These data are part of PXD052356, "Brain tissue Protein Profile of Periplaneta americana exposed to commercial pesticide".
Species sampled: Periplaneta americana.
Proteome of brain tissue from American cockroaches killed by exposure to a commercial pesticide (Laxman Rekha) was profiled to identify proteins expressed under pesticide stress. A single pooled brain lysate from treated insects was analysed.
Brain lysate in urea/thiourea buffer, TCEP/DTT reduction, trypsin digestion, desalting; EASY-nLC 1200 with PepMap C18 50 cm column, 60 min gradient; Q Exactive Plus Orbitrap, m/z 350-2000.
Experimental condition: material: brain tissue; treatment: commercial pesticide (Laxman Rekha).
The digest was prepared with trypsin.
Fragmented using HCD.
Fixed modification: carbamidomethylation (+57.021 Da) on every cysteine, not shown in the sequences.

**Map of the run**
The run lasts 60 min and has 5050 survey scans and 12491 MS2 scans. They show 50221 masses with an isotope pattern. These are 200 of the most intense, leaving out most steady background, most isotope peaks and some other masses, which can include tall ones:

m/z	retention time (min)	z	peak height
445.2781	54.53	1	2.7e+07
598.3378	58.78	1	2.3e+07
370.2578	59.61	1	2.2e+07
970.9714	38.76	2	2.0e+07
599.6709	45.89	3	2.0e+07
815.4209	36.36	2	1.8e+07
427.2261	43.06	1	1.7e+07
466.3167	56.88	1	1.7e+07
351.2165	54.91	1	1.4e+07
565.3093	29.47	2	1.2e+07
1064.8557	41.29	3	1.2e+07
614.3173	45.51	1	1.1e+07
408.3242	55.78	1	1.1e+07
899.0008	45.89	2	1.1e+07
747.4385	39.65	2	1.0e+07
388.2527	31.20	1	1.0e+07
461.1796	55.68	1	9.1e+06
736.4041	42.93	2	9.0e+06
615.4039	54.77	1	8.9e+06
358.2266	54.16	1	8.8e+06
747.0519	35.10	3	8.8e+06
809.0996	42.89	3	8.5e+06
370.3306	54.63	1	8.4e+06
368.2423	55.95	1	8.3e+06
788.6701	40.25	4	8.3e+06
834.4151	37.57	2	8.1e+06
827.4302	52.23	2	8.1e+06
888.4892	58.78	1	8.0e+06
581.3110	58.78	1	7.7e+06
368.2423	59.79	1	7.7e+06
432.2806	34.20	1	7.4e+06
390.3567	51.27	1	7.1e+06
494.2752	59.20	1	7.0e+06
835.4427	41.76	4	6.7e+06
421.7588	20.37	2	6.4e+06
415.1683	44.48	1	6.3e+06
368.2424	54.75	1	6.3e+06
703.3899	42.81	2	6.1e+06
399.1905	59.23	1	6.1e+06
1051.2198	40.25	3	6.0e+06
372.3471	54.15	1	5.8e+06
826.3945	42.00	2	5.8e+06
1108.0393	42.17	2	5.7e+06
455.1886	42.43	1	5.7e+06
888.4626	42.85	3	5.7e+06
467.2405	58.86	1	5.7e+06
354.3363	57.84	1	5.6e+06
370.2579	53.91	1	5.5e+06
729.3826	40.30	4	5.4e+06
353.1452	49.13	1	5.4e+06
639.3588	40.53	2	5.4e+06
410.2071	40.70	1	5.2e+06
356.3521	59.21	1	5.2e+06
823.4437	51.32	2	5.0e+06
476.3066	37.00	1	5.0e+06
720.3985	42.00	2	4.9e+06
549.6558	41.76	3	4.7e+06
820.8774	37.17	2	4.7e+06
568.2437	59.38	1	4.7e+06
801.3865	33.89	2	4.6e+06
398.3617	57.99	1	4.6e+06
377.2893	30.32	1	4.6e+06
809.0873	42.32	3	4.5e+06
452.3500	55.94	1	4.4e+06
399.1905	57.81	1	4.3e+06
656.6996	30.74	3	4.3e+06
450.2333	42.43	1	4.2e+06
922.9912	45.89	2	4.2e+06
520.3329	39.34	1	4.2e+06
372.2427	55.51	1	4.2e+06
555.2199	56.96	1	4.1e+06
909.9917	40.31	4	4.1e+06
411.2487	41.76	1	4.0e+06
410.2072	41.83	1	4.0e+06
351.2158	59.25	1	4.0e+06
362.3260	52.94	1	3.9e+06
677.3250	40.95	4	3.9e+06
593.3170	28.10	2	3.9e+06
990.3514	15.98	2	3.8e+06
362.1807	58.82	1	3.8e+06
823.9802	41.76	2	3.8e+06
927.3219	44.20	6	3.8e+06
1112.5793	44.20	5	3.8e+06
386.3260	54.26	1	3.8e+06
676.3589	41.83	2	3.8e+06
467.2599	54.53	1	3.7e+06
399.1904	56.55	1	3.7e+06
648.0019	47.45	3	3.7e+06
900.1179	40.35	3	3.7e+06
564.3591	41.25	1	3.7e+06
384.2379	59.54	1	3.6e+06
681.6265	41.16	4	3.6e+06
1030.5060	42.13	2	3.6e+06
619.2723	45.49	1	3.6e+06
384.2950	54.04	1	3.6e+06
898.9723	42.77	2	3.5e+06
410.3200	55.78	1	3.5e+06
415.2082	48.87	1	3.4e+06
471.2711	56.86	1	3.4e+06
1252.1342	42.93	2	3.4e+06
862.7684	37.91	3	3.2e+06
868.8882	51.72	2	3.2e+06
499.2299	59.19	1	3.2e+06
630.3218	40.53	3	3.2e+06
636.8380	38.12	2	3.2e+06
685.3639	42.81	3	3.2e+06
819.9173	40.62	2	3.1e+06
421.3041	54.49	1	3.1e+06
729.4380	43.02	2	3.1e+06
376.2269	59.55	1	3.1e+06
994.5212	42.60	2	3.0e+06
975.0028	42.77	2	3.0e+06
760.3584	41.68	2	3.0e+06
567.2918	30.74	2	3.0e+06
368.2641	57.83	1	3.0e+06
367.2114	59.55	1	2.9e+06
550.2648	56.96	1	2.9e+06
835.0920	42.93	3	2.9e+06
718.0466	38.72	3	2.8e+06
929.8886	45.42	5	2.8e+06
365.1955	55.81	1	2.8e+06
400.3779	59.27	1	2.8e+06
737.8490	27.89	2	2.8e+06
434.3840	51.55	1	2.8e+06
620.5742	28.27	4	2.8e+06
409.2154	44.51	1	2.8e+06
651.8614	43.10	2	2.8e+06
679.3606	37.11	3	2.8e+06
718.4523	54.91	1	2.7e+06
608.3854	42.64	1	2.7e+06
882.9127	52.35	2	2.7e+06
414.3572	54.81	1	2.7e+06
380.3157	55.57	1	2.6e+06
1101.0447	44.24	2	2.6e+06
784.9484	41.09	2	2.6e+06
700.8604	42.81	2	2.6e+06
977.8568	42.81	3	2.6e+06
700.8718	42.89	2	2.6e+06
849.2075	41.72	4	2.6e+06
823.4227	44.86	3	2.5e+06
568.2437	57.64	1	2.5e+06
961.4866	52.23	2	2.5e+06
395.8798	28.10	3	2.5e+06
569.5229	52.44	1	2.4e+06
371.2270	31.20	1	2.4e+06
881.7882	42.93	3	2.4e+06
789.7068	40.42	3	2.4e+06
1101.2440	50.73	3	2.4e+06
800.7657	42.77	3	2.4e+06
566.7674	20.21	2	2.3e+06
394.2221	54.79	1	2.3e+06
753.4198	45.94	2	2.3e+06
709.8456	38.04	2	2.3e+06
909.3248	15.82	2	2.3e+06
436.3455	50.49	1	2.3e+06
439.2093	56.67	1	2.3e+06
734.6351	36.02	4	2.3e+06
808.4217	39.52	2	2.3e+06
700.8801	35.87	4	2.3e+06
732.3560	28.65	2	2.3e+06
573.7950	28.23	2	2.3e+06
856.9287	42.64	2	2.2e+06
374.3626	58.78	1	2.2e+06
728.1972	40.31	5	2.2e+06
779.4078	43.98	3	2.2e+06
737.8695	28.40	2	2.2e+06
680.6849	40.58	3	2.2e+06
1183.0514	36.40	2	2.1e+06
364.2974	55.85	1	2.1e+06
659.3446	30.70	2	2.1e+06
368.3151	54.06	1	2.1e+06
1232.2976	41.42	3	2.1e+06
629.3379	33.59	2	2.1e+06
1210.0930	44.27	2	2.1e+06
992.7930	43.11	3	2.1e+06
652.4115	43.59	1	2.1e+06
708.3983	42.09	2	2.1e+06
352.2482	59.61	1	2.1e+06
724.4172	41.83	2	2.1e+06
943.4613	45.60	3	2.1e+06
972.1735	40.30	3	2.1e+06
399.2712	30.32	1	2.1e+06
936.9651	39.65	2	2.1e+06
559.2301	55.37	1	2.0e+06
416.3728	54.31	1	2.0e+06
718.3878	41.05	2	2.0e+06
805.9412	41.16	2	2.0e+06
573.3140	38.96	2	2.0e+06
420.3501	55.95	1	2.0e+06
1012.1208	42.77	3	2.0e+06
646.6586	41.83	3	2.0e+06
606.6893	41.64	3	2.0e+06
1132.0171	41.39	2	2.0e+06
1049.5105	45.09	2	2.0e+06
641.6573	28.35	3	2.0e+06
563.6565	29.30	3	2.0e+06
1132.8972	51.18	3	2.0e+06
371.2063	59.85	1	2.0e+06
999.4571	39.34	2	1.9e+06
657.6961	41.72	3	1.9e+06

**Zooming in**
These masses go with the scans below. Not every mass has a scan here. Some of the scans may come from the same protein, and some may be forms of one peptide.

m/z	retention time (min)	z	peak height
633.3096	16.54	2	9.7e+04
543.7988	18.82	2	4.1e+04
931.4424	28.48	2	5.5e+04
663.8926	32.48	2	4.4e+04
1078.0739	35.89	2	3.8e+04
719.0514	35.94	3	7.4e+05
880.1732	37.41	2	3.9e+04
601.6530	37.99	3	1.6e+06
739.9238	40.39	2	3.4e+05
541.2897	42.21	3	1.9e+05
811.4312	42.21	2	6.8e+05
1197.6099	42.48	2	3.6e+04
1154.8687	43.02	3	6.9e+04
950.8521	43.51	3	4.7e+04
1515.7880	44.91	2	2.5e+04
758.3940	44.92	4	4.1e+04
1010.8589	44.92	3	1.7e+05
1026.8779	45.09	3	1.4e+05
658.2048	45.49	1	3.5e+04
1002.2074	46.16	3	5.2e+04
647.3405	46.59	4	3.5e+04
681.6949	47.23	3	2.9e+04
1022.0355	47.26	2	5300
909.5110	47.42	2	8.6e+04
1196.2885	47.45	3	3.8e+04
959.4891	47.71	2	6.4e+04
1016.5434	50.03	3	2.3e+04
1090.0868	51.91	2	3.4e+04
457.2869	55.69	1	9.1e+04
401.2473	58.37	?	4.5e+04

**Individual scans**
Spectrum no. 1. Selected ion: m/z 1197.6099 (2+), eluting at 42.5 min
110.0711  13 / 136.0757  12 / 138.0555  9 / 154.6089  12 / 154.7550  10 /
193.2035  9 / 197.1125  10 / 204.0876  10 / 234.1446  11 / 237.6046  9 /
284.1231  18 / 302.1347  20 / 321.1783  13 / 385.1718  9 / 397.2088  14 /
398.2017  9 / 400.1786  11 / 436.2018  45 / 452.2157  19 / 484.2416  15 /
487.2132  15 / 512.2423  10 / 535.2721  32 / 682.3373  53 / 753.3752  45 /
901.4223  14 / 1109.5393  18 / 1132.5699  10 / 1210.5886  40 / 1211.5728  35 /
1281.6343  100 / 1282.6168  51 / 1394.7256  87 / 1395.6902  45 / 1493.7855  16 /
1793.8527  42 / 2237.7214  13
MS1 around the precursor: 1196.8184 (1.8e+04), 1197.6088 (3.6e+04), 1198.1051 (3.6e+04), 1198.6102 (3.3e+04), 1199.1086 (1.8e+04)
Top candidate: VDSISVGNEVIATDQLAFVDSSK
Confidence: confident
Next best: none found
From: Putative Per a 2 allergen variant (A0A2P0XJ12)
Interpreted peaks: 234.1446 = y2, 284.1231 = b3-H2O, 302.1347 = b3, 321.1783 = y3, 397.2088 = b4-H2O, 436.2018 = y4, 484.2416 = b5-H2O, 535.2721 = y5, 682.3373 = y6, 753.3752 = y7, 901.4223 = b9, 1109.5393 = y10, 1210.5886 = y11, 1281.6343 = y12, 1394.7256 = y13, 1493.7855 = y14

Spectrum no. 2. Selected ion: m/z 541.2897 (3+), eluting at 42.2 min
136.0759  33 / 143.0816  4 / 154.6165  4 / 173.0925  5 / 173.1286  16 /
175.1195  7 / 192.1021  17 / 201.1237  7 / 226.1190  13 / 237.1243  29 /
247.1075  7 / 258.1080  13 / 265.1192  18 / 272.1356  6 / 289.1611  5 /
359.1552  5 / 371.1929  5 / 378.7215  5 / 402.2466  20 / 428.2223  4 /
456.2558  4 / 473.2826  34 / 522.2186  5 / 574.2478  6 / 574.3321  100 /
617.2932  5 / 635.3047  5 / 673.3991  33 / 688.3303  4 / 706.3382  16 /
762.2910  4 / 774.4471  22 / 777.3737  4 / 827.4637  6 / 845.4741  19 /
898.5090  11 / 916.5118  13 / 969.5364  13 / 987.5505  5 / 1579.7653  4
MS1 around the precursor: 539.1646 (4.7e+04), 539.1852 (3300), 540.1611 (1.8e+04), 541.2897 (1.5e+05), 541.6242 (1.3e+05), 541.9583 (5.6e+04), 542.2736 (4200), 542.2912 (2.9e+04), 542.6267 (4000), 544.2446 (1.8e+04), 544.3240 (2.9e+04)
Top candidate: YTAADIAAATVTALNR
Confidence: confident
Next best: none found
From: Fructose-bisphosphate aldolase (A0A2P0XIZ4)
Interpreted peaks: 136.0759 = imm. Y, 143.0816 = int AA, 173.0925 = int TA, 173.1286 = int TV-CO, 175.1195 = y1, 201.1237 = int TV, 237.1243 = a2, 247.1075 = b2-H2O, 258.1080 = int AAD, 265.1192 = b2, 272.1356 = y2-NH3, 289.1611 = y2, 359.1552 = int TAAD, 371.1929 = int AADI, 378.7215 = y7-H2O 2+, 402.2466 = y3, 456.2558 = y4-NH3, 473.2826 = y4, 522.2186 = b5, 574.3321 = y5, 617.2932 = b6-H2O, 635.3047 = b6, 673.3991 = y6, 688.3303 = b7-H2O, 706.3382 = b7, 774.4471 = y7, 777.3737 = b8, 827.4637 = y8-H2O, 845.4741 = y8, 898.5090 = y9-H2O, 916.5118 = y9, 969.5364 = y10-H2O, 987.5505 = y10

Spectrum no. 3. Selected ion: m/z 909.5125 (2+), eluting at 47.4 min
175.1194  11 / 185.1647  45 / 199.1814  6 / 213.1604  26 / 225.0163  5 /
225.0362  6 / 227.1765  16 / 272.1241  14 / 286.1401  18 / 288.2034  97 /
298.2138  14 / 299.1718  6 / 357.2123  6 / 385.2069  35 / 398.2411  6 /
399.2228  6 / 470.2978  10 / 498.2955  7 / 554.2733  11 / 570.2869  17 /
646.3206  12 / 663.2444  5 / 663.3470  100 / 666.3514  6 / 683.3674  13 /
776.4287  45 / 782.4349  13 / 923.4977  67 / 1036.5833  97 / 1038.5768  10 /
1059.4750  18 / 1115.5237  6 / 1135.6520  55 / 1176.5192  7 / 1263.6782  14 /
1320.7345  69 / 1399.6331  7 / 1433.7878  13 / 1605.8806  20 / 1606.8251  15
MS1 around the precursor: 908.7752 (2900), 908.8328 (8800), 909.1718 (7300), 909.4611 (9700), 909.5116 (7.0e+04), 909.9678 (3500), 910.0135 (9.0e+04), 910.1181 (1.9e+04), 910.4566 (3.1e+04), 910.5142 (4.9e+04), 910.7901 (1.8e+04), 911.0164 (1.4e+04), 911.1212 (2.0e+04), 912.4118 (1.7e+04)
Top candidate: LVGDLGQVLFLPYDLR
Confidence: confident
Next best: none found
From: NADH dehydrogenase [ubiquinone] 1 alpha subcomplex subunit 9, mitochondrial (ANN_03558, A0ABQ8U2A4)
Interpreted peaks: 175.1194 = y1, 185.1647 = a2, 213.1604 = b2, 272.1241 = int VGD, 286.1401 = int GDL, 288.2034 = y2, 299.1718 = int LGQ, 357.2123 = a4, 385.2069 = b4, 398.2411 = int LGQV, 470.2978 = a5, 498.2955 = b5, 646.3206 = y5-NH3, 663.3470 = y5, 666.3514 = b7-NH3, 683.3674 = b7, 776.4287 = y6, 782.4349 = b8, 923.4977 = y7, 1036.5833 = y8, 1135.6520 = y9, 1320.7345 = y11, 1605.8806 = y14

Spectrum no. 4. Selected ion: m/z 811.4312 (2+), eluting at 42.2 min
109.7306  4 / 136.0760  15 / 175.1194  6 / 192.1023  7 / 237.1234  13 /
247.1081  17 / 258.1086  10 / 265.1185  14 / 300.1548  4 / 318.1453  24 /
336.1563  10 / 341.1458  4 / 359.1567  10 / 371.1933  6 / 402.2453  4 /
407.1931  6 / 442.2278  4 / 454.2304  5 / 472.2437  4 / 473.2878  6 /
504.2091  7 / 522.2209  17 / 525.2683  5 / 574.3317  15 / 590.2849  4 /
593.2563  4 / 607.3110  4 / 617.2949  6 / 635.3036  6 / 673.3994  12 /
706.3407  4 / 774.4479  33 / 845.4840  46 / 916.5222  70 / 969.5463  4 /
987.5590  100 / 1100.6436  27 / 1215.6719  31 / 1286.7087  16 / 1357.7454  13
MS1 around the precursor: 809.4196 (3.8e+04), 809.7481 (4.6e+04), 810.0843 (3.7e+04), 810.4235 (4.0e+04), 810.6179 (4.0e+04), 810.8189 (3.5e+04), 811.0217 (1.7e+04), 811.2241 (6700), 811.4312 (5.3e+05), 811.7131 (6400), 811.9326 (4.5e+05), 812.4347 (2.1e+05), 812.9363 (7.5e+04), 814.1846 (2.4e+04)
The same neutral mass as scan 2, in a different charge state and at about the same time. The peaks in common include that scan's y3, y4, y5, y6, y7, y8, y9 and y10.
Top candidate: YTAADIAAATVTALNR
Confidence: confident
Next best: none found
From: Fructose-bisphosphate aldolase (A0A2P0XIZ4)
Interpreted peaks: 136.0760 = imm. Y, 175.1194 = y1, 237.1234 = a2, 247.1081 = b2-H2O, 258.1086 = int AAD, 265.1185 = b2, 300.1548 = int ADI, 318.1453 = b3-H2O, 336.1563 = b3, 359.1567 = int TAAD, 371.1933 = int AADI, 402.2453 = y3, 407.1931 = b4, 473.2878 = y4, 504.2091 = b5-H2O, 522.2209 = b5, 574.3317 = y5, 607.3110 = a6, 617.2949 = b6-H2O, 635.3036 = b6, 673.3994 = y6, 706.3407 = b7, 774.4479 = y7, 845.4840 = y8, 916.5222 = y9, 969.5463 = y10-H2O, 987.5590 = y10, 1100.6436 = y11, 1215.6719 = y12, 1286.7087 = y13, 1357.7454 = y14

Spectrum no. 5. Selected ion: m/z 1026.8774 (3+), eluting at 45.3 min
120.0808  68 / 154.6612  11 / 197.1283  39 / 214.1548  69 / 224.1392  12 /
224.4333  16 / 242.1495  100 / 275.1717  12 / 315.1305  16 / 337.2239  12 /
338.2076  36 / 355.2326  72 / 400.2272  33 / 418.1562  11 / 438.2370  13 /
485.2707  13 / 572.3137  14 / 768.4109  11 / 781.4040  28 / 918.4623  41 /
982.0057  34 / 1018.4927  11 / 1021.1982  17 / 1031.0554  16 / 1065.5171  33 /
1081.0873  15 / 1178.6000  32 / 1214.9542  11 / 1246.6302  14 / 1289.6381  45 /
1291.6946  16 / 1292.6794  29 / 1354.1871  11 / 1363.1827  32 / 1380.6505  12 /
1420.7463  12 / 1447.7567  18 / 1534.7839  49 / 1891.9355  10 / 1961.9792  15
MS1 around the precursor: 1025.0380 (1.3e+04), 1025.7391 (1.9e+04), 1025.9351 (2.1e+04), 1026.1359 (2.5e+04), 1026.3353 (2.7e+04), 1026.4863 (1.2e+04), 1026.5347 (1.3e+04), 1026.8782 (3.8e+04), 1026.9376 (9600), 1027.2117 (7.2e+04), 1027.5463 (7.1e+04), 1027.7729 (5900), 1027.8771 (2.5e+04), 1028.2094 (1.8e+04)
Top candidate: QLLFSSDQVVAENISGVILFHETLYQK
Confidence: probable
Next best: none found
From: Fructose-bisphosphate aldolase (A0A2P0XIZ4)
Interpreted peaks: 120.0808 = imm. F, 214.1548 = a2, 224.1392 = b2-H2O, 242.1495 = b2, 275.1717 = y2, 315.1305 = int AEN, 337.2239 = b3-H2O, 338.2076 = b3-NH3, 355.2326 = b3, 418.1562 = int SSDQ, 438.2370 = y3, 485.2707 = b4-NH3, 572.3137 = b5-NH3, 781.4040 = y6, 918.4623 = y7, 1021.1982 = precursor-NH3 3+, 1031.0554 = y18 2+, 1065.5171 = y8, 1178.6000 = y9, 1291.6946 = y10, 1354.1871 = y24-NH3 2+

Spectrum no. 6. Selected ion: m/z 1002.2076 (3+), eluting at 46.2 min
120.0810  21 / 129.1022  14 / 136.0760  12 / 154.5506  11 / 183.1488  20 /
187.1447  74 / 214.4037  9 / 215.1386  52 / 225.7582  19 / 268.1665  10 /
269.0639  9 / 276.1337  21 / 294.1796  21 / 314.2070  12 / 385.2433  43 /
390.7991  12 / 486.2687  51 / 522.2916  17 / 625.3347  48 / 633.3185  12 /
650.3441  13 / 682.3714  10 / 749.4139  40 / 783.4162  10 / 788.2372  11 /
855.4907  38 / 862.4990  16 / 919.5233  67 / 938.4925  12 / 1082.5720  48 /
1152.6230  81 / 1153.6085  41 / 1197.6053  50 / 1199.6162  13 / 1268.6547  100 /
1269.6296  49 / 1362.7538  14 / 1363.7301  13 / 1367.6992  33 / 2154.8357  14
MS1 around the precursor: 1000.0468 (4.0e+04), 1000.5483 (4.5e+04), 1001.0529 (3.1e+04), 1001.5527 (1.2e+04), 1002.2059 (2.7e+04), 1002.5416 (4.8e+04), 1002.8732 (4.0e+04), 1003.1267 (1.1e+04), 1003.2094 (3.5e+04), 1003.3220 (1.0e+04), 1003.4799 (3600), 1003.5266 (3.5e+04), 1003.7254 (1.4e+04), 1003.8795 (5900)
Top candidate: TIVAINKDPEAPIFQVADYGLVQDLFK
Confidence: confident
Next best: none found
From: Electron transfer flavoprotein alpha/beta-subunit N-terminal domain-containing protein (ANN_23243, A0ABQ8SLP7)
Interpreted peaks: 120.0810 = imm. F, 129.1022 = y1-H2O, 136.0760 = imm. Y, 187.1447 = a2, 215.1386 = b2, 276.1337 = int FQ, 294.1796 = y2, 314.2070 = b3, 385.2433 = b4, 486.2687 = int PIFQ, 522.2916 = y4, 625.3347 = b12 2+, 633.3185 = y5-NH3, 650.3441 = y5, 749.4139 = y6, 855.4907 = b8, 862.4990 = y7, 919.5233 = y8, 1082.5720 = y9, 1152.6230 = b11, 1197.6053 = y10, 1268.6547 = y11, 1362.7538 = b13, 1367.6992 = y12

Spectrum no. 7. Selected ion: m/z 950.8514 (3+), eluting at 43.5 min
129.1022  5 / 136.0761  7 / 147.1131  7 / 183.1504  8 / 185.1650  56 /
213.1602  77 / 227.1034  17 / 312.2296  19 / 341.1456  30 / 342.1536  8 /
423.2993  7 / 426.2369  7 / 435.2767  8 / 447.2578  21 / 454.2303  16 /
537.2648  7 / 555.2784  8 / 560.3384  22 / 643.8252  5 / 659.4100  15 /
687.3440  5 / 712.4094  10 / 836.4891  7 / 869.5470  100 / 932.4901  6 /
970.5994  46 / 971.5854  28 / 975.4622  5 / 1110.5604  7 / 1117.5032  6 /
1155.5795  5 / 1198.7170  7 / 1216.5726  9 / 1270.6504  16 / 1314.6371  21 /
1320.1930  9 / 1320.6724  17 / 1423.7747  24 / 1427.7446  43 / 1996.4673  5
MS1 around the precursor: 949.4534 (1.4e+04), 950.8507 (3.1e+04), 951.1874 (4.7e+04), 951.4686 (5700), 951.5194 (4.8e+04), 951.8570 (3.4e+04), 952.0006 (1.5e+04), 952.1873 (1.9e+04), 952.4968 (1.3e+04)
Top candidate: VLVAENEAFHGFLPENLTPLVLATQK
Confidence: probable
Next best: none found
From: Electron transfer flavoprotein alpha/beta-subunit N-terminal domain-containing protein (ANN_23243, A0ABQ8SLP7)
Interpreted peaks: 129.1022 = y1-H2O, 147.1131 = y1, 185.1650 = a2, 213.1602 = b2, 227.1034 = int PE, 312.2296 = b3, 341.1456 = int PEN, 423.2993 = int PLVL, 426.2369 = int NLTP, 435.2767 = y8 2+, 447.2578 = y4, 454.2303 = int LPEN, 555.2784 = int PENLT, 560.3384 = y5, 659.4100 = y6, 712.4094 = y13 2+, 869.5470 = y8, 970.5994 = y9, 1110.5604 = b10, 1314.6371 = b12, 1427.7446 = b13

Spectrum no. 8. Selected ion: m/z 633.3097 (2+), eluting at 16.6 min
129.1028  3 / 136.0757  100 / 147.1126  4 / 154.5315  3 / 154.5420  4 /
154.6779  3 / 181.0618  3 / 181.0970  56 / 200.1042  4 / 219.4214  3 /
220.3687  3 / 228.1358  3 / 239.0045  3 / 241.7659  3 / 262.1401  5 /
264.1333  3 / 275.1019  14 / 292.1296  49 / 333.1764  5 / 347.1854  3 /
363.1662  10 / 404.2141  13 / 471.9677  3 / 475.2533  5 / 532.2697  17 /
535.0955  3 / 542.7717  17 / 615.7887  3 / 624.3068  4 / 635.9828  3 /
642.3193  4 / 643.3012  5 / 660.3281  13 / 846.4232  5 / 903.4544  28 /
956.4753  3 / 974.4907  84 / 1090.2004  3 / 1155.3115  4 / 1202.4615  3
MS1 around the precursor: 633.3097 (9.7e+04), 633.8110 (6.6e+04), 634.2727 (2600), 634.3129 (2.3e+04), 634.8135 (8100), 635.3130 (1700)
Top candidate: YQAGSVQGAAADK
Confidence: confident
Next best: none found
From: Fructose-bisphosphate aldolase (A0A2P0XIZ4)
Interpreted peaks: 129.1028 = y1-H2O, 136.0757 = imm. Y, 147.1126 = y1, 200.1042 = int QA, 228.1358 = int VQ, 262.1401 = y2, 264.1333 = a2, 275.1019 = b2-NH3, 292.1296 = b2, 333.1764 = y3, 363.1662 = b3, 404.2141 = y4, 475.2533 = y5, 532.2697 = y6, 542.7717 = y12-H2O 2+, 624.3068 = precursor-H2O 2+, 642.3193 = y7-H2O, 643.3012 = y7-NH3, 660.3281 = y7, 846.4232 = y9, 903.4544 = y10, 956.4753 = y11-H2O, 974.4907 = y11

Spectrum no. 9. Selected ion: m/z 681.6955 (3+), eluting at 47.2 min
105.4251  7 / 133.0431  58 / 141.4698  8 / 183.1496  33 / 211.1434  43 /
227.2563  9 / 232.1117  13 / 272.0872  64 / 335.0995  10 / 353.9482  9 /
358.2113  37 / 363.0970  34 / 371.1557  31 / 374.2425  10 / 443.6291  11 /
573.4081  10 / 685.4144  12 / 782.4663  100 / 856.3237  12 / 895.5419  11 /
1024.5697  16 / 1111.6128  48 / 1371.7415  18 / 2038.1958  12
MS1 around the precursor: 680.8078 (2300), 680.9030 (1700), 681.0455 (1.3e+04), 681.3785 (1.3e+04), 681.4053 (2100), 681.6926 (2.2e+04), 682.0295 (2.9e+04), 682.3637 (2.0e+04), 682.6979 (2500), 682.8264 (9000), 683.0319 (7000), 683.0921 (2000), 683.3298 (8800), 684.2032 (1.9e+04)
Top candidate: SDCVPIFLSEIPLLFHR
Confidence: probable
Next best: none found
From: RNase H type-1 domain-containing protein (ANN_02377, A0ABQ8TW34)
Interpreted peaks: 133.0431 = imm. C(cam), 335.0995 = a3, 358.2113 = int PIF, 363.0970 = b3, 374.2425 = int IFL, 685.4144 = y5, 782.4663 = y6, 895.5419 = y7

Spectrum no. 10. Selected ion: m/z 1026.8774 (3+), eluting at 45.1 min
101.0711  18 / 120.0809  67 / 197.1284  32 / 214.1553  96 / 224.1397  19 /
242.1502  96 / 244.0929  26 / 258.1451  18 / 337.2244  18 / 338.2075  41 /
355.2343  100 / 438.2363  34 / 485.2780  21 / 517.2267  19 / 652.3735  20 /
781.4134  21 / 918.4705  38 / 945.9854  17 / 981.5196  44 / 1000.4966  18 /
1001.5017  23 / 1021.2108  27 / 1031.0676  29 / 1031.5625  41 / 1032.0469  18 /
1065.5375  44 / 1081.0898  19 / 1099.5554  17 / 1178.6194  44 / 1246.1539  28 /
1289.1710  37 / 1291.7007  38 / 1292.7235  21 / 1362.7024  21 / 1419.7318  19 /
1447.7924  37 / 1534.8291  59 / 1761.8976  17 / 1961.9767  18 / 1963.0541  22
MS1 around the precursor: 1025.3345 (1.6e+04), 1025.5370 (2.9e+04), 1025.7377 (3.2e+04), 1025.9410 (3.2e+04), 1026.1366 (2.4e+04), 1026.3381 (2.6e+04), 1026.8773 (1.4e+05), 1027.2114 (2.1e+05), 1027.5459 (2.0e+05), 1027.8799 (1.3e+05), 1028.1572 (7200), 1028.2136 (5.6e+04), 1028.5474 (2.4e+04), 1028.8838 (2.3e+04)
Same precursor as scan 5 and at about the same time. Shared peaks include scan 5's b3, y3, y6, y7, y8, y9, y10 and y18 2+.
Top candidate: QLLFSSDQVVAENISGVILFHETLYQK
Confidence: confident
Next best: none found
From: Fructose-bisphosphate aldolase (A0A2P0XIZ4)
Interpreted peaks: 101.0711 = a1, 120.0809 = imm. F, 214.1553 = a2, 224.1397 = b2-H2O, 242.1502 = b2, 244.0929 = int DQ, 258.1451 = y2-NH3, 337.2244 = b3-H2O, 338.2075 = b3-NH3, 355.2343 = b3, 438.2363 = y3, 485.2780 = b4-NH3, 652.3735 = y5, 781.4134 = y6, 918.4705 = y7, 981.5196 = y17 2+, 1000.4966 = b9-H2O, 1001.5017 = b9-NH3, 1021.2108 = precursor-NH3 3+, 1031.0676 = y18 2+, 1031.5625 = y18 2+ 13C, 1065.5375 = y8, 1178.6194 = y9, 1289.1710 = y23 2+, 1291.7007 = y10, 1362.7024 = y24 2+, 1447.7924 = y12, 1534.8291 = y13

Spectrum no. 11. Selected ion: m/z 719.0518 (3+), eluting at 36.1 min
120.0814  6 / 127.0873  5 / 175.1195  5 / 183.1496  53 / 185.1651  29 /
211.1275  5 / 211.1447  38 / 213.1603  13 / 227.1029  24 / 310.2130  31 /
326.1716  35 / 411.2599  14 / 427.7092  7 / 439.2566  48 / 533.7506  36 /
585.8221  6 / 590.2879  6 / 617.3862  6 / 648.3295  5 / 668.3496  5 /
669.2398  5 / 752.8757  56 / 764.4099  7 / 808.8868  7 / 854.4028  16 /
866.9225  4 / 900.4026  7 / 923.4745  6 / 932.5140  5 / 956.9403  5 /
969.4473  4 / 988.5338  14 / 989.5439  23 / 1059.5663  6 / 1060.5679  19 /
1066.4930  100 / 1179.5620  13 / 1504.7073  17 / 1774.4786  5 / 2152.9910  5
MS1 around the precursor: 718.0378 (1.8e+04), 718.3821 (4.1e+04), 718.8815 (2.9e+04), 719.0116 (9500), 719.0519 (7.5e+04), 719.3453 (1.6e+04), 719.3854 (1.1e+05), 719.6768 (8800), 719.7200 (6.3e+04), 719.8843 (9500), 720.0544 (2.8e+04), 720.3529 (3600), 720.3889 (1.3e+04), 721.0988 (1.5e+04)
Top candidate: IVPIVEPEVLPDGEHNLER
Confidence: confident
Next best: none found
From: Fructose-bisphosphate aldolase (A0A2P0XIZ4)
Interpreted peaks: 175.1195 = y1, 183.1496 = int PI-CO, 185.1651 = a2, 211.1447 = int PI, 213.1603 = b2, 227.1029 = int EP, 310.2130 = b3, 326.1716 = int VEP, 427.7092 = y7 2+, 439.2566 = int PIVE, 533.7506 = y9 2+, 590.2879 = y10 2+, 668.3496 = y5, 752.8757 = y13 2+, 808.8868 = y14-NH3 2+, 866.9225 = y15 2+, 923.4745 = y16 2+, 969.4473 = y8, 1066.4930 = y9

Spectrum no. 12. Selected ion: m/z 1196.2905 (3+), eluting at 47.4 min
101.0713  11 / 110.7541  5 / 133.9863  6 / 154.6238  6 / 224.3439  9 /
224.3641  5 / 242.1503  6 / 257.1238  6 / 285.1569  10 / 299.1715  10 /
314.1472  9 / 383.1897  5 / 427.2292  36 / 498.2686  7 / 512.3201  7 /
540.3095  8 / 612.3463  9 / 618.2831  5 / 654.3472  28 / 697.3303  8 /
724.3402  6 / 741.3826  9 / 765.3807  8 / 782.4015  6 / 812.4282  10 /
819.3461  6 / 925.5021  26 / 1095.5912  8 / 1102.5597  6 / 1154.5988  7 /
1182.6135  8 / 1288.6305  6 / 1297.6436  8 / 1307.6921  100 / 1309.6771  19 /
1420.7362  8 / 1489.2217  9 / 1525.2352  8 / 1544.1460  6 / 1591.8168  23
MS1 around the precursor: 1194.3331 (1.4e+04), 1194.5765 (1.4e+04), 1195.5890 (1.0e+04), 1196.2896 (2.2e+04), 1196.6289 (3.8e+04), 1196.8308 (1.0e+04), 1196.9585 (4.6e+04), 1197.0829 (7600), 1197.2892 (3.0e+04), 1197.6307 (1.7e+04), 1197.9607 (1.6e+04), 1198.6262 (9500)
Top candidate: IGQQIAGNLVDN[+0.9840]GATLQMGIGNIPDAVLAELTNHK
Confidence: likely
Next best: IGQQIAGNLVDNGATLQ[+0.9840]MGIGNIPDAVLAELTNHK [unlikely]
From: RNase H type-1 domain-containing protein (ANN_02377, A0ABQ8TW34), if the peptide is right
Interpreted peaks (top candidate): 101.0713 = imm. Q, 242.1503 = int QI, 257.1238 = int QQ, 299.1715 = b3, 383.1897 = int PDAV, 427.2292 = b4, 540.3095 = b5, 612.3463 = y5, 654.3472 = y12 2+, 741.3826 = y6, 765.3807 = b8-NH3, 782.4015 = b8, 812.4282 = y7, 925.5021 = y8, 1095.5912 = y10, 1288.6305 = y25-NH3 2+, 1307.6921 = y12, 1591.8168 = y15

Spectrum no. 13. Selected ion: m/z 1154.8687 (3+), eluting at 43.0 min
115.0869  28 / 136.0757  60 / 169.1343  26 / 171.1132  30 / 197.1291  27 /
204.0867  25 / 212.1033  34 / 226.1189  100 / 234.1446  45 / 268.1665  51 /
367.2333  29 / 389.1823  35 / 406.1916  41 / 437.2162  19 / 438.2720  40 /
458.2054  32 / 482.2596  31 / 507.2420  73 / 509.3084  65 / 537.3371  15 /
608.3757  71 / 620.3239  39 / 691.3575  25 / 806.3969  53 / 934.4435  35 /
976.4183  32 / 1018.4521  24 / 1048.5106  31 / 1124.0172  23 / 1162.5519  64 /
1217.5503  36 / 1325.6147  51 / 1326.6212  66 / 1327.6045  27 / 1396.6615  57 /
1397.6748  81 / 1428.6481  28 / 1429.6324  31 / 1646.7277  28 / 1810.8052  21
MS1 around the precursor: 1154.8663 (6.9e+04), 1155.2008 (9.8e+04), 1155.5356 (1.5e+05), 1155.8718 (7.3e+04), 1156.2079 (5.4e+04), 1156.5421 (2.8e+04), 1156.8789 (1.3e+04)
Top candidate: VAAPVAVDTDYDPNPQYSYAYDIQDALTGDSK
Confidence: confident
Next best: none found
From: Uncharacterized protein (ANN_13465, A0ABQ8TKH1)
Interpreted peaks: 136.0757 = imm. Y, 169.1343 = int PV-CO, 171.1132 = b2, 197.1291 = int PV, 212.1033 = int PN, 226.1189 = int PQ, 234.1446 = y2, 268.1665 = int APV, 367.2333 = int PVAV, 389.1823 = int PQY, 406.1916 = y4, 437.2162 = int PNPQ, 438.2720 = b5, 482.2596 = int PVAVD, 507.2420 = y5, 509.3084 = b6, 608.3757 = b7, 620.3239 = y6, 691.3575 = y7, 806.3969 = y8, 934.4435 = y9, 1162.5519 = y11, 1217.5503 = b12, 1325.6147 = y12, 1326.6212 = y12 13C, 1396.6615 = y13, 1397.6748 = y13 13C, 1428.6481 = b14, 1646.7277 = y15

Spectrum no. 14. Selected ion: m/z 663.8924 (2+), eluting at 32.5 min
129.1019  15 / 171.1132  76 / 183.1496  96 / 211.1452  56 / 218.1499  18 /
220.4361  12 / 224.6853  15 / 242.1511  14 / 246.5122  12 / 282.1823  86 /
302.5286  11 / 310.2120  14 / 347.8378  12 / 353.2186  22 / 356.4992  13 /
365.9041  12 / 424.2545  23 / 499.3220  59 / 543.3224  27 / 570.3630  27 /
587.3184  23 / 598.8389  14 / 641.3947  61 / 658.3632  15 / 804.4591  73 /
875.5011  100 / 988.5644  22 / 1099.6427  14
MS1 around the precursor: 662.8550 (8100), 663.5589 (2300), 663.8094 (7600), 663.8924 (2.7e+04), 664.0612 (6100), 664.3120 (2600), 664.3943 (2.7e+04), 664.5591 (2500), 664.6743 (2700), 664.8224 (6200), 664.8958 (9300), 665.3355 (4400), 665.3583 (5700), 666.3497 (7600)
Top candidate: VAAPLAYAAPAIAK
Confidence: confident
Next best: none found
From: Uncharacterized protein (ANN_13465, A0ABQ8TKH1)
Interpreted peaks: 129.1019 = y1-H2O, 171.1132 = b2, 183.1496 = int PL-CO, 211.1452 = int PL, 218.1499 = y2, 242.1511 = b3, 282.1823 = int APL, 353.2186 = int AAPL, 499.3220 = y5, 543.3224 = y11 2+, 570.3630 = y6, 587.3184 = int PLAYAA, 641.3947 = y7, 804.4591 = y8, 875.5011 = y9, 988.5644 = y10

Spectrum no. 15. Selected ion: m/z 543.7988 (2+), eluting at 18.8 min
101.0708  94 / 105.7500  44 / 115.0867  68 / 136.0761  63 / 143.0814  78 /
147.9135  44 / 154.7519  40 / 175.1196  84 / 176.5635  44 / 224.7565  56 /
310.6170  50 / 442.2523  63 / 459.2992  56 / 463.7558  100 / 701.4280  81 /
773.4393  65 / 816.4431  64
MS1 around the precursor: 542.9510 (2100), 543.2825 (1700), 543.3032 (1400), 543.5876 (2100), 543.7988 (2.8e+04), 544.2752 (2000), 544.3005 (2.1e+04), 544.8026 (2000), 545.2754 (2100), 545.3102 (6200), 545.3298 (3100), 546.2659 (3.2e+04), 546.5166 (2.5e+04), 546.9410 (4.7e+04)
Top candidate: AAQDELIK[+43.0058]R
Confidence: probable
Next best: none found
From: Fructose-bisphosphate aldolase (A0A2P0XIZ4)
Interpreted peaks: 101.0708 = imm. Q, 115.0867 = a2, 143.0814 = b2, 175.1196 = y1, 459.2992 = y3, 463.7558 = y7-H2O 2+, 701.4280 = y5, 816.4431 = y6

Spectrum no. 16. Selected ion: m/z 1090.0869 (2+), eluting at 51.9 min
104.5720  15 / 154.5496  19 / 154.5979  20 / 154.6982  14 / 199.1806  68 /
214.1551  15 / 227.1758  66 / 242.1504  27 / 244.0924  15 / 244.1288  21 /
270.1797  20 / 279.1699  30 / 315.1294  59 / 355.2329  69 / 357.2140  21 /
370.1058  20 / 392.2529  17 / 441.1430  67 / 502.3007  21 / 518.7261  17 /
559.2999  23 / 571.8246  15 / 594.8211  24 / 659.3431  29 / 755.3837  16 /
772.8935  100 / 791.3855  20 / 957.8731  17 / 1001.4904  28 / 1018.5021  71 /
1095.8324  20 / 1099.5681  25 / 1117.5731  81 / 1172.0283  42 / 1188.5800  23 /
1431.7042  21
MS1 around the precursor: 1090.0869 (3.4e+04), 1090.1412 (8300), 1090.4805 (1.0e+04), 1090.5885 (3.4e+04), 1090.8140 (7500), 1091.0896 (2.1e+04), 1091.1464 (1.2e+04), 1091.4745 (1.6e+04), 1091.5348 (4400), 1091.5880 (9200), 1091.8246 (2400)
Relative to scan 5, this peptide measures about 899.45 Da lighter. Recurring here: scan 5's b2 and b3. Shifted by that mass: scan 5's y10 to 392.2529 (y3 here).
Top candidate: QLLFSSDQVVAENISGVILF
Confidence: probable
Next best: none found
From: Fructose-bisphosphate aldolase (A0A2P0XIZ4)
Interpreted peaks: 214.1551 = a2, 242.1504 = b2, 244.1288 = int SGV, 270.1797 = int VVA, 279.1699 = y2, 315.1294 = int AEN, 355.2329 = b3, 357.2140 = int ISGV, 392.2529 = y3, 502.3007 = b4, 659.3431 = b6-NH3, 791.3855 = b7, 1001.4904 = b9-NH3, 1018.5021 = b9, 1099.5681 = b10-H2O, 1117.5731 = b10, 1431.7042 = b13

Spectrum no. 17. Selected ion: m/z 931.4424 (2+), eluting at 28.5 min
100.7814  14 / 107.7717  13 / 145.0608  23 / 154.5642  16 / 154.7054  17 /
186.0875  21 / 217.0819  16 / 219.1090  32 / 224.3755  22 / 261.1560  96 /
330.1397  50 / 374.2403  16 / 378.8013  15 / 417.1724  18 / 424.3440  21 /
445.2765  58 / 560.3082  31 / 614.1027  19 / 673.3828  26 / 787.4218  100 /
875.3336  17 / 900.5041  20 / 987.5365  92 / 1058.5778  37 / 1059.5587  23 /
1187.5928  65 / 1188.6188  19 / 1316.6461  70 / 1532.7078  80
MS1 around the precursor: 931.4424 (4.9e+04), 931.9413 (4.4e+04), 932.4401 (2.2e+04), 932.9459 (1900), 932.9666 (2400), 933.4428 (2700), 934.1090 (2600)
Top candidate: SGGQSEEEASINLDAINK
Confidence: confident
Next best: none found
From: Fructose-bisphosphate aldolase (A0A2P0XIZ4)
Interpreted peaks: 145.0608 = b2, 186.0875 = int GQ, 217.0819 = int SE, 261.1560 = y2, 330.1397 = b4, 374.2403 = y3, 417.1724 = b5, 445.2765 = y4, 560.3082 = y5, 673.3828 = y6, 787.4218 = y7, 875.3336 = b9, 900.5041 = y8, 987.5365 = y9, 1058.5778 = y10, 1316.6461 = y12

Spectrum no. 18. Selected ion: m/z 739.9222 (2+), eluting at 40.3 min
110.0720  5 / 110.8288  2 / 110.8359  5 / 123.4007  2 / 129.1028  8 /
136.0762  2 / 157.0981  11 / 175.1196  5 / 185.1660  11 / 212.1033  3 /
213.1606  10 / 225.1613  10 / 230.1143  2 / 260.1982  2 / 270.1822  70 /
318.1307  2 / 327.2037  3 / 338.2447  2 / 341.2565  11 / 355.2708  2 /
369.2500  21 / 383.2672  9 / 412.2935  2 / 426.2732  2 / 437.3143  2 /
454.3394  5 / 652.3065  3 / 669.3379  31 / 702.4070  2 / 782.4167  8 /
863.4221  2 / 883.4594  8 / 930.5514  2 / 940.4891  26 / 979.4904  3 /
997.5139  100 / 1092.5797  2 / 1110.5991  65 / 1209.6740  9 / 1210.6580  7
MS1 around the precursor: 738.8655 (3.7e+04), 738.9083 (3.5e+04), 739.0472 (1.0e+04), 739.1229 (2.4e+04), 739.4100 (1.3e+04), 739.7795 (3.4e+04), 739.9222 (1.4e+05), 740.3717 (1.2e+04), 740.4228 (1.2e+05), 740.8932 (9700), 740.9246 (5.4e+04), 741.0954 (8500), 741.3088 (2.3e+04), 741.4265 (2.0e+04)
Top candidate: GVLVLGGTIPAYYR
Confidence: confident
Next best: none found
From: Putative Per a 2 allergen variant (A0A2P0XJ12)
Interpreted peaks: 129.1028 = a2, 136.0762 = imm. Y, 157.0981 = b2, 175.1196 = y1, 185.1660 = int VL-CO, 213.1606 = int VL, 270.1822 = b3, 327.2037 = int VLGG, 341.2565 = a4, 369.2500 = b4, 383.2672 = int LVLG, 652.3065 = y5-NH3, 669.3379 = y5, 702.4070 = y13-H2O 2+, 782.4167 = y6, 883.4594 = y7, 940.4891 = y8, 979.4904 = y9-H2O, 997.5139 = y9, 1092.5797 = y10-H2O, 1110.5991 = y10, 1209.6740 = y11

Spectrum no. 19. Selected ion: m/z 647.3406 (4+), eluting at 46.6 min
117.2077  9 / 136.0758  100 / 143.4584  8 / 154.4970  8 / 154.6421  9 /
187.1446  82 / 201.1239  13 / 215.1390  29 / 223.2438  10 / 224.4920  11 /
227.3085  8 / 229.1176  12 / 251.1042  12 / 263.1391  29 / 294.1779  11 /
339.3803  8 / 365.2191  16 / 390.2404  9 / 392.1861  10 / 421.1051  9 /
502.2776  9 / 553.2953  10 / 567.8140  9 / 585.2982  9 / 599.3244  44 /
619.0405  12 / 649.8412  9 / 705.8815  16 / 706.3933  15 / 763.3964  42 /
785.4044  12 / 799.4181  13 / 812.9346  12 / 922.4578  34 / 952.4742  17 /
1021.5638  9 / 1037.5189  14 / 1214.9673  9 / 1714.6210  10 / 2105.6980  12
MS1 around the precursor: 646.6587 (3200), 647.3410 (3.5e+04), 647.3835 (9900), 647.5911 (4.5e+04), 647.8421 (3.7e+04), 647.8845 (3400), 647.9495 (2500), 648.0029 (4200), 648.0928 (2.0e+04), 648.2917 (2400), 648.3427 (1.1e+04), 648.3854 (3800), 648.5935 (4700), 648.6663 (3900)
Top candidate: TLADLGLDYVDLYLVHWPHAFK
Confidence: confident
Next best: none found
From: NADP-dependent oxidoreductase domain-containing protein (ANN_19499, A0ABQ8SAD5)
Interpreted peaks: 136.0758 = imm. Y, 187.1446 = a2, 201.1239 = int DL-CO, 215.1390 = b2, 229.1176 = int DL, 263.1391 = int YV, 294.1779 = y2, 365.2191 = y3, 390.2404 = int LYL, 502.2776 = y4, 553.2953 = b6-H2O, 567.8140 = y9 2+, 599.3244 = y5, 705.8815 = y11 2+, 763.3964 = y12 2+, 785.4044 = y6, 799.4181 = b8, 812.9346 = y13 2+, 922.4578 = y7

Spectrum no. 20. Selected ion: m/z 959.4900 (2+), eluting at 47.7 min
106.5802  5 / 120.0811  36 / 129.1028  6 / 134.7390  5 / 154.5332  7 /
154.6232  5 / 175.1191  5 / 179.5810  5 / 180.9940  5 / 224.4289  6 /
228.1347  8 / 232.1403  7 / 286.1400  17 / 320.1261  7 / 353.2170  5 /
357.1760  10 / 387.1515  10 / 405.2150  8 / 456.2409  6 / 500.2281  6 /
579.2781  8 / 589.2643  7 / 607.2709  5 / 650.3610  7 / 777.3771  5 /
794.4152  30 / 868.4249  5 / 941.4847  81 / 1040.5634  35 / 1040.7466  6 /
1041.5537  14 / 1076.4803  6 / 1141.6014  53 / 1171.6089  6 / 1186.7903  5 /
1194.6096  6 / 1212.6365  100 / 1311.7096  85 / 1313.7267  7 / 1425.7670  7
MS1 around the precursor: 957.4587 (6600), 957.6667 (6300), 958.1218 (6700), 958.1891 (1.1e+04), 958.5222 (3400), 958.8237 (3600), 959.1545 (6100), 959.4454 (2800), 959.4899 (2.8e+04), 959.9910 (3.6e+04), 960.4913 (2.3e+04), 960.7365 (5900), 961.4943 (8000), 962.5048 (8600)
Top candidate: SSFN[+0.9840]GIVATVFGSTGFLGR
Confidence: probable
Next best: none found
From: NADH dehydrogenase [ubiquinone] 1 alpha subcomplex subunit 9, mitochondrial (ANN_03558, A0ABQ8U2A4)
Interpreted peaks: 120.0811 = imm. F, 175.1191 = y1, 232.1403 = y2, 286.1400 = int N[+0.9840]GI, 320.1261 = int FN[+0.9840]G, 405.2150 = int TVFG, 579.2781 = a6, 589.2643 = b6-H2O, 607.2709 = b6, 650.3610 = y6, 777.3771 = b8, 794.4152 = y8, 941.4847 = y9, 1141.6014 = y11, 1212.6365 = y12, 1311.7096 = y13

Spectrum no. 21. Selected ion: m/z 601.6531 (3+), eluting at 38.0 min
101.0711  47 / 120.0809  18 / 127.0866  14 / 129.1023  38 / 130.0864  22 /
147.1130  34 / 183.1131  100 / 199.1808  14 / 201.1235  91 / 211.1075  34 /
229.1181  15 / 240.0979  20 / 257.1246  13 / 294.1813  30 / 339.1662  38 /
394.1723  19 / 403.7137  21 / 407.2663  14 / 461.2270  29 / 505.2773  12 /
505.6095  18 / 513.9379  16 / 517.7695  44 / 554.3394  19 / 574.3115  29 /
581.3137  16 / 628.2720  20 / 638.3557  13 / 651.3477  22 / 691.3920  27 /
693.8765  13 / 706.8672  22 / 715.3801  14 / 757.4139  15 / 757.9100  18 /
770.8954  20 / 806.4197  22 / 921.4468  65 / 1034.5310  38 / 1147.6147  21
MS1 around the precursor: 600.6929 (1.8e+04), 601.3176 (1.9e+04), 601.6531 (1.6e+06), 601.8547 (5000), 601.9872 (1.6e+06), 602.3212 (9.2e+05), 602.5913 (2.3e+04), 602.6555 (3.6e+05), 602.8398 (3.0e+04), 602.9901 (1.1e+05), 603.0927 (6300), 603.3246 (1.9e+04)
Top candidate: not identified

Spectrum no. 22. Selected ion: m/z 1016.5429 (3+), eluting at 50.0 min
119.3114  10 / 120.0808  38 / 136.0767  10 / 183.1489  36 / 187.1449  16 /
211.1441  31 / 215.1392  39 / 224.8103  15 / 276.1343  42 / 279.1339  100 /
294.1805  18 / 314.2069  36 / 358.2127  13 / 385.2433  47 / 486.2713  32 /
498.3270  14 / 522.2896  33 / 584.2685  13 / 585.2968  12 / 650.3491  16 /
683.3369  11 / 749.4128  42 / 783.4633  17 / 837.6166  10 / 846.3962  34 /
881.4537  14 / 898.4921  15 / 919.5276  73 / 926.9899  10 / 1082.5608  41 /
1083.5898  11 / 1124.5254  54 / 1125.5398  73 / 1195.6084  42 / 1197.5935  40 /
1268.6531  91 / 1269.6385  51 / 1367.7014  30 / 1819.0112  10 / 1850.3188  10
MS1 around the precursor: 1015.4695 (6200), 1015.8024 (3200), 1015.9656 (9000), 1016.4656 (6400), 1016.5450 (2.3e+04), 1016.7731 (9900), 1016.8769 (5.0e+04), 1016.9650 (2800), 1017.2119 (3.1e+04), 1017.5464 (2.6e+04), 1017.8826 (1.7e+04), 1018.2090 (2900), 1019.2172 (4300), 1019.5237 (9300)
Against scan 6, this peptide measures about 43.01 Da heavier. Recurring here: scan 6's y2, y4, y5, y6, y8, y10, y11 and y12. Shifted by that mass: scan 6's b8 to 898.4921, b11 to 1195.6084.
Top candidate: TIVAINK[+43.0058]DPEAPIFQVADYGLVQDLFK
Confidence: probable
Next best: none found
From: Electron transfer flavoprotein alpha/beta-subunit N-terminal domain-containing protein (ANN_23243, A0ABQ8SLP7)
Interpreted peaks: 120.0808 = imm. F, 136.0767 = imm. Y, 183.1489 = int PI-CO, 187.1449 = a2, 211.1441 = int PI, 215.1392 = b2, 276.1343 = int FQ, 294.1805 = y2, 314.2069 = b3, 358.2127 = int PIF, 385.2433 = b4, 486.2713 = int PIFQ, 498.3270 = b5, 522.2896 = y4, 650.3491 = y5, 749.4128 = y6, 783.4633 = b7, 898.4921 = b8, 919.5276 = y8, 926.9899 = y16 2+, 1195.6084 = b11, 1197.5935 = y10, 1268.6531 = y11, 1367.7014 = y12

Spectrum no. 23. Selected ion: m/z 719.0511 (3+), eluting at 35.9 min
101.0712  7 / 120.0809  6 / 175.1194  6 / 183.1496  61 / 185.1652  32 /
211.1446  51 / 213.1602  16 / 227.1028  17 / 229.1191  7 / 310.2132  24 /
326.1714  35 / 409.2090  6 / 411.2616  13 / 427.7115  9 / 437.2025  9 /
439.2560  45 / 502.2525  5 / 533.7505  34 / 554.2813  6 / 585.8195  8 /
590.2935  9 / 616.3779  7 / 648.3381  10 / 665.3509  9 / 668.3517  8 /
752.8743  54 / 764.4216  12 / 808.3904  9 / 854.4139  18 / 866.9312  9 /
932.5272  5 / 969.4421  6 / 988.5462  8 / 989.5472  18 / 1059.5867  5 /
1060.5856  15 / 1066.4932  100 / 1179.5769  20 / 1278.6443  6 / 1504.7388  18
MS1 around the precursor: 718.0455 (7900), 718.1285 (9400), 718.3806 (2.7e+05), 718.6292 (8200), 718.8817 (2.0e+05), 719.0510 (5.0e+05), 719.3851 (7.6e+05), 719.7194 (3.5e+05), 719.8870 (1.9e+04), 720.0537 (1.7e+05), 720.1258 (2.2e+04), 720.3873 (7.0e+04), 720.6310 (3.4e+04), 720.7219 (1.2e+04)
The same precursor as scan 11 and at about the same time. The peaks in common include that scan's y5, y7 2+, y8, y9, y9 2+, y10 2+, y13 2+ and y15 2+.
Top candidate: IVPIVEPEVLPDGEHNLER
Confidence: confident
Next best: none found
From: Fructose-bisphosphate aldolase (A0A2P0XIZ4)
Interpreted peaks: 175.1194 = y1, 183.1496 = int PI-CO, 185.1652 = a2, 211.1446 = int PI, 213.1602 = b2, 227.1028 = int EP, 229.1191 = int VE, 310.2132 = b3, 326.1714 = int VEP, 427.7115 = y7 2+, 439.2560 = int PIVE, 533.7505 = y9 2+, 590.2935 = y10 2+, 648.3381 = y17 3+, 665.3509 = int PIVEPE, 668.3517 = y5, 752.8743 = y13 2+, 808.3904 = y14-H2O 2+, 854.4139 = y7, 866.9312 = y15 2+, 969.4421 = y8, 1066.4932 = y9, 1179.5769 = y10, 1278.6443 = y11, 1504.7388 = y13

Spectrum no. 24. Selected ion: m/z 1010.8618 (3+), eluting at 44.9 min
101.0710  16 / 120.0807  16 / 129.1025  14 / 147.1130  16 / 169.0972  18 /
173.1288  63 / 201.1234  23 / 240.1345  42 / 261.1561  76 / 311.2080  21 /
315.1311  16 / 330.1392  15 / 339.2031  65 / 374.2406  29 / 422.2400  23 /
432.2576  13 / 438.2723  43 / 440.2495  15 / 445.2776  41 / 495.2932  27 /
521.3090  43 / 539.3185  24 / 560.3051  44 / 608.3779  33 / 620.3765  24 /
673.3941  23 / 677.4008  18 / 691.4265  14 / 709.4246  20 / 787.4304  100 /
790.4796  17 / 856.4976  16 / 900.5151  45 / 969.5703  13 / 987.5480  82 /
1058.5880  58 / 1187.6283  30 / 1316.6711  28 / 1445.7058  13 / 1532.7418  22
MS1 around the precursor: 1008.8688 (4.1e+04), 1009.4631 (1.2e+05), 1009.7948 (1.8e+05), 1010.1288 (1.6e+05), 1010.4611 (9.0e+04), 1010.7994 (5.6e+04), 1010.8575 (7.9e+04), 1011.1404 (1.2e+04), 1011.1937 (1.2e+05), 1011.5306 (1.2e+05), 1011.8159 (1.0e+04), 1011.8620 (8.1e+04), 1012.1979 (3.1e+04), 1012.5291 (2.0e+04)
Against scan 17, this peptide measures about 1168.69 Da heavier. Recurring here: scan 17's y4, y5, y6, y7, y8, y9, y10 and y12.
Top candidate: TVPAAVVGITFLSGGQSEEEASINLDAINK
Confidence: confident
Next best: none found
From: Fructose-bisphosphate aldolase (A0A2P0XIZ4)
Interpreted peaks: 101.0710 = imm. Q, 120.0807 = imm. F, 129.1025 = y1-H2O, 147.1130 = y1, 169.0972 = int PA, 173.1288 = a2, 201.1234 = b2, 240.1345 = int PAA, 261.1561 = y2, 330.1392 = int SGGQ, 339.2031 = int VPAA, 374.2406 = y3, 422.2400 = b5-H2O, 438.2723 = int PAAVV, 440.2495 = b5, 445.2776 = y4, 495.2932 = int PAAVVG, 521.3090 = b6-H2O, 539.3185 = b6, 560.3051 = y5, 620.3765 = b7-H2O, 673.3941 = y6, 677.4008 = b8-H2O, 787.4304 = y7, 790.4796 = b9-H2O, 900.5151 = y8, 987.5480 = y9, 1058.5880 = y10, 1187.6283 = y11, 1316.6711 = y12, 1445.7058 = y13, 1532.7418 = y14

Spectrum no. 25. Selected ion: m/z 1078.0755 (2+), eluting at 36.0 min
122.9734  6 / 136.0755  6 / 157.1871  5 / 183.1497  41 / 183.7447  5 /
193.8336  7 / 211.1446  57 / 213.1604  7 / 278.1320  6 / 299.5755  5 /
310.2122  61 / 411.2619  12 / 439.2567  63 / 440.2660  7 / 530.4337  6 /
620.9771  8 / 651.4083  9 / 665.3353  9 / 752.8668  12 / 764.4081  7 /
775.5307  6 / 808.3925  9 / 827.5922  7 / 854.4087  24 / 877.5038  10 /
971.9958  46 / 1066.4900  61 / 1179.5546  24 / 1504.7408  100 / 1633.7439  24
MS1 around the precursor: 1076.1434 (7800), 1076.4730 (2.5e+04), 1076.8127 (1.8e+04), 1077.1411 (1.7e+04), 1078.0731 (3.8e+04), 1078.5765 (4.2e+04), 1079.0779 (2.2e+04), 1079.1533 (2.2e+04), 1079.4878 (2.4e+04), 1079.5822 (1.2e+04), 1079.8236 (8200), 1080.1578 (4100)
The same neutral mass as scan 11, in a different charge state and at about the same time. Recurring here: that scan's b2, b3, y9 and y13 2+.
Top candidate: IVPIVEPEVLPDGEHNLER
Confidence: probable
Next best: none found
From: Fructose-bisphosphate aldolase (A0A2P0XIZ4)
Interpreted peaks: 183.1497 = int PI-CO, 211.1446 = int PI, 213.1604 = b2, 310.2122 = b3, 439.2567 = int PIVE, 651.4083 = b6, 752.8668 = y13 2+, 808.3925 = y14-H2O 2+, 854.4087 = y7, 877.5038 = b8, 971.9958 = y17 2+, 1066.4900 = y9, 1504.7408 = y13

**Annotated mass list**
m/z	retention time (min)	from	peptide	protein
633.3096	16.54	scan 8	YQAGSVQGAAADK	Fructose-bisphosphate aldolase (A0A2P0XIZ4)
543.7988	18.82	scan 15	AAQDELIK[+43.0058]R	Fructose-bisphosphate aldolase (A0A2P0XIZ4)
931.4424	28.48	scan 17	SGGQSEEEASINLDAINK	Fructose-bisphosphate aldolase (A0A2P0XIZ4)
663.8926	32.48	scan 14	VAAPLAYAAPAIAK	Uncharacterized protein (A0ABQ8TKH1)
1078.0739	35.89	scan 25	IVPIVEPEVLPDGEHNLER	Fructose-bisphosphate aldolase (A0A2P0XIZ4)
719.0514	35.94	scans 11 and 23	IVPIVEPEVLPDGEHNLER	Fructose-bisphosphate aldolase (A0A2P0XIZ4)
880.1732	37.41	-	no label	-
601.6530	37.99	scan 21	no label	-
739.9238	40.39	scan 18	GVLVLGGTIPAYYR	Putative Per a 2 allergen variant (A0A2P0XJ12)
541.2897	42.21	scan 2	YTAADIAAATVTALNR	Fructose-bisphosphate aldolase (A0A2P0XIZ4)
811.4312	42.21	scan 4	YTAADIAAATVTALNR	Fructose-bisphosphate aldolase (A0A2P0XIZ4)
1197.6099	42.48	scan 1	VDSISVGNEVIATDQLAFVDSSK	Putative Per a 2 allergen variant (A0A2P0XJ12)
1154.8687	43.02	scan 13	VAAPVAVDTDYDPNPQYSYAYDIQDALTGDSK	Uncharacterized protein (A0ABQ8TKH1)
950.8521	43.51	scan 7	VLVAENEAFHGFLPENLTPLVLATQK	Electron transfer flavoprotein alpha/beta-subunit N-terminal domain-containing protein (A0ABQ8SLP7)
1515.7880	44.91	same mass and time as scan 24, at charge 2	TVPAAVVGITFLSGGQSEEEASINLDAINK	Fructose-bisphosphate aldolase (A0A2P0XIZ4)
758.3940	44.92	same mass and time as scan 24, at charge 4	TVPAAVVGITFLSGGQSEEEASINLDAINK	Fructose-bisphosphate aldolase (A0A2P0XIZ4)
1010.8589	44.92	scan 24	TVPAAVVGITFLSGGQSEEEASINLDAINK	Fructose-bisphosphate aldolase (A0A2P0XIZ4)
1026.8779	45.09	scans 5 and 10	QLLFSSDQVVAENISGVILFHETLYQK	Fructose-bisphosphate aldolase (A0A2P0XIZ4)
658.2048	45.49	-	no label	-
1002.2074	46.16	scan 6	TIVAINKDPEAPIFQVADYGLVQDLFK	Electron transfer flavoprotein alpha/beta-subunit N-terminal domain-containing protein (A0ABQ8SLP7)
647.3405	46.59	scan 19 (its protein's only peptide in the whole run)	TLADLGLDYVDLYLVHWPHAFK	NADP-dependent oxidoreductase domain-containing protein (A0ABQ8SAD5) (rests on one peptide)
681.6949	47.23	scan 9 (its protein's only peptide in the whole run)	SDCVPIFLSEIPLLFHR	RNase H type-1 domain-containing protein (A0ABQ8TW34) (rests on one peptide)
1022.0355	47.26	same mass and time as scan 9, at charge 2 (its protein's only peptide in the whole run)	SDCVPIFLSEIPLLFHR	RNase H type-1 domain-containing protein (A0ABQ8TW34) (rests on one peptide)
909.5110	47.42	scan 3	LVGDLGQVLFLPYDLR	NADH dehydrogenase [ubiquinone] 1 alpha subcomplex subunit 9, mitochondrial (A0ABQ8U2A4)
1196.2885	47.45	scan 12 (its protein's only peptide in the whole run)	IGQQIAGNLVDN[+0.9840]GATLQMGIGNIPDAVLAELTNHK (uncertain)	RNase H type-1 domain-containing protein (A0ABQ8TW34), if the peptide is right (rests on one peptide)
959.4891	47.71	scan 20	SSFN[+0.9840]GIVATVFGSTGFLGR	NADH dehydrogenase [ubiquinone] 1 alpha subcomplex subunit 9, mitochondrial (A0ABQ8U2A4)
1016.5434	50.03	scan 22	TIVAINK[+43.0058]DPEAPIFQVADYGLVQDLFK	Electron transfer flavoprotein alpha/beta-subunit N-terminal domain-containing protein (A0ABQ8SLP7)
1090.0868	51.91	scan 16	QLLFSSDQVVAENISGVILF	Fructose-bisphosphate aldolase (A0A2P0XIZ4)
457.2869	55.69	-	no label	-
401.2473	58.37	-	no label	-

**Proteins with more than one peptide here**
- Scans 1 and 18: 2 peptides of Putative Per a 2 allergen variant (A0A2P0XJ12). These scans cover residues 189-202 and 220-242 of its 351 residues.
- Scans 2, 4, 5, 8, 10, 11, 15, 16, 17, 23, 24 and 25: 8 peptides of Fructose-bisphosphate aldolase (A0A2P0XIZ4). These scans cover residues 61-87, 183-201, 244-289, 323-331 and 343-355 of its 364 residues.
- Scans 3 and 20: 2 peptides of NADH dehydrogenase [ubiquinone] 1 alpha subcomplex subunit 9, mitochondrial (ANN_03558, A0ABQ8U2A4). These scans cover residues 53-71 and 100-115 of its 401 residues.
- Scans 6, 7 and 22: 2 peptides of Electron transfer flavoprotein alpha/beta-subunit N-terminal domain-containing protein (ANN_23243, A0ABQ8SLP7). These scans cover residues 77-102 and 297-323 of its 332 residues.
- Scans 13 and 14: 2 peptides of Uncharacterized protein (ANN_13465, A0ABQ8TKH1). These scans cover residues 97-142 of its 254 residues.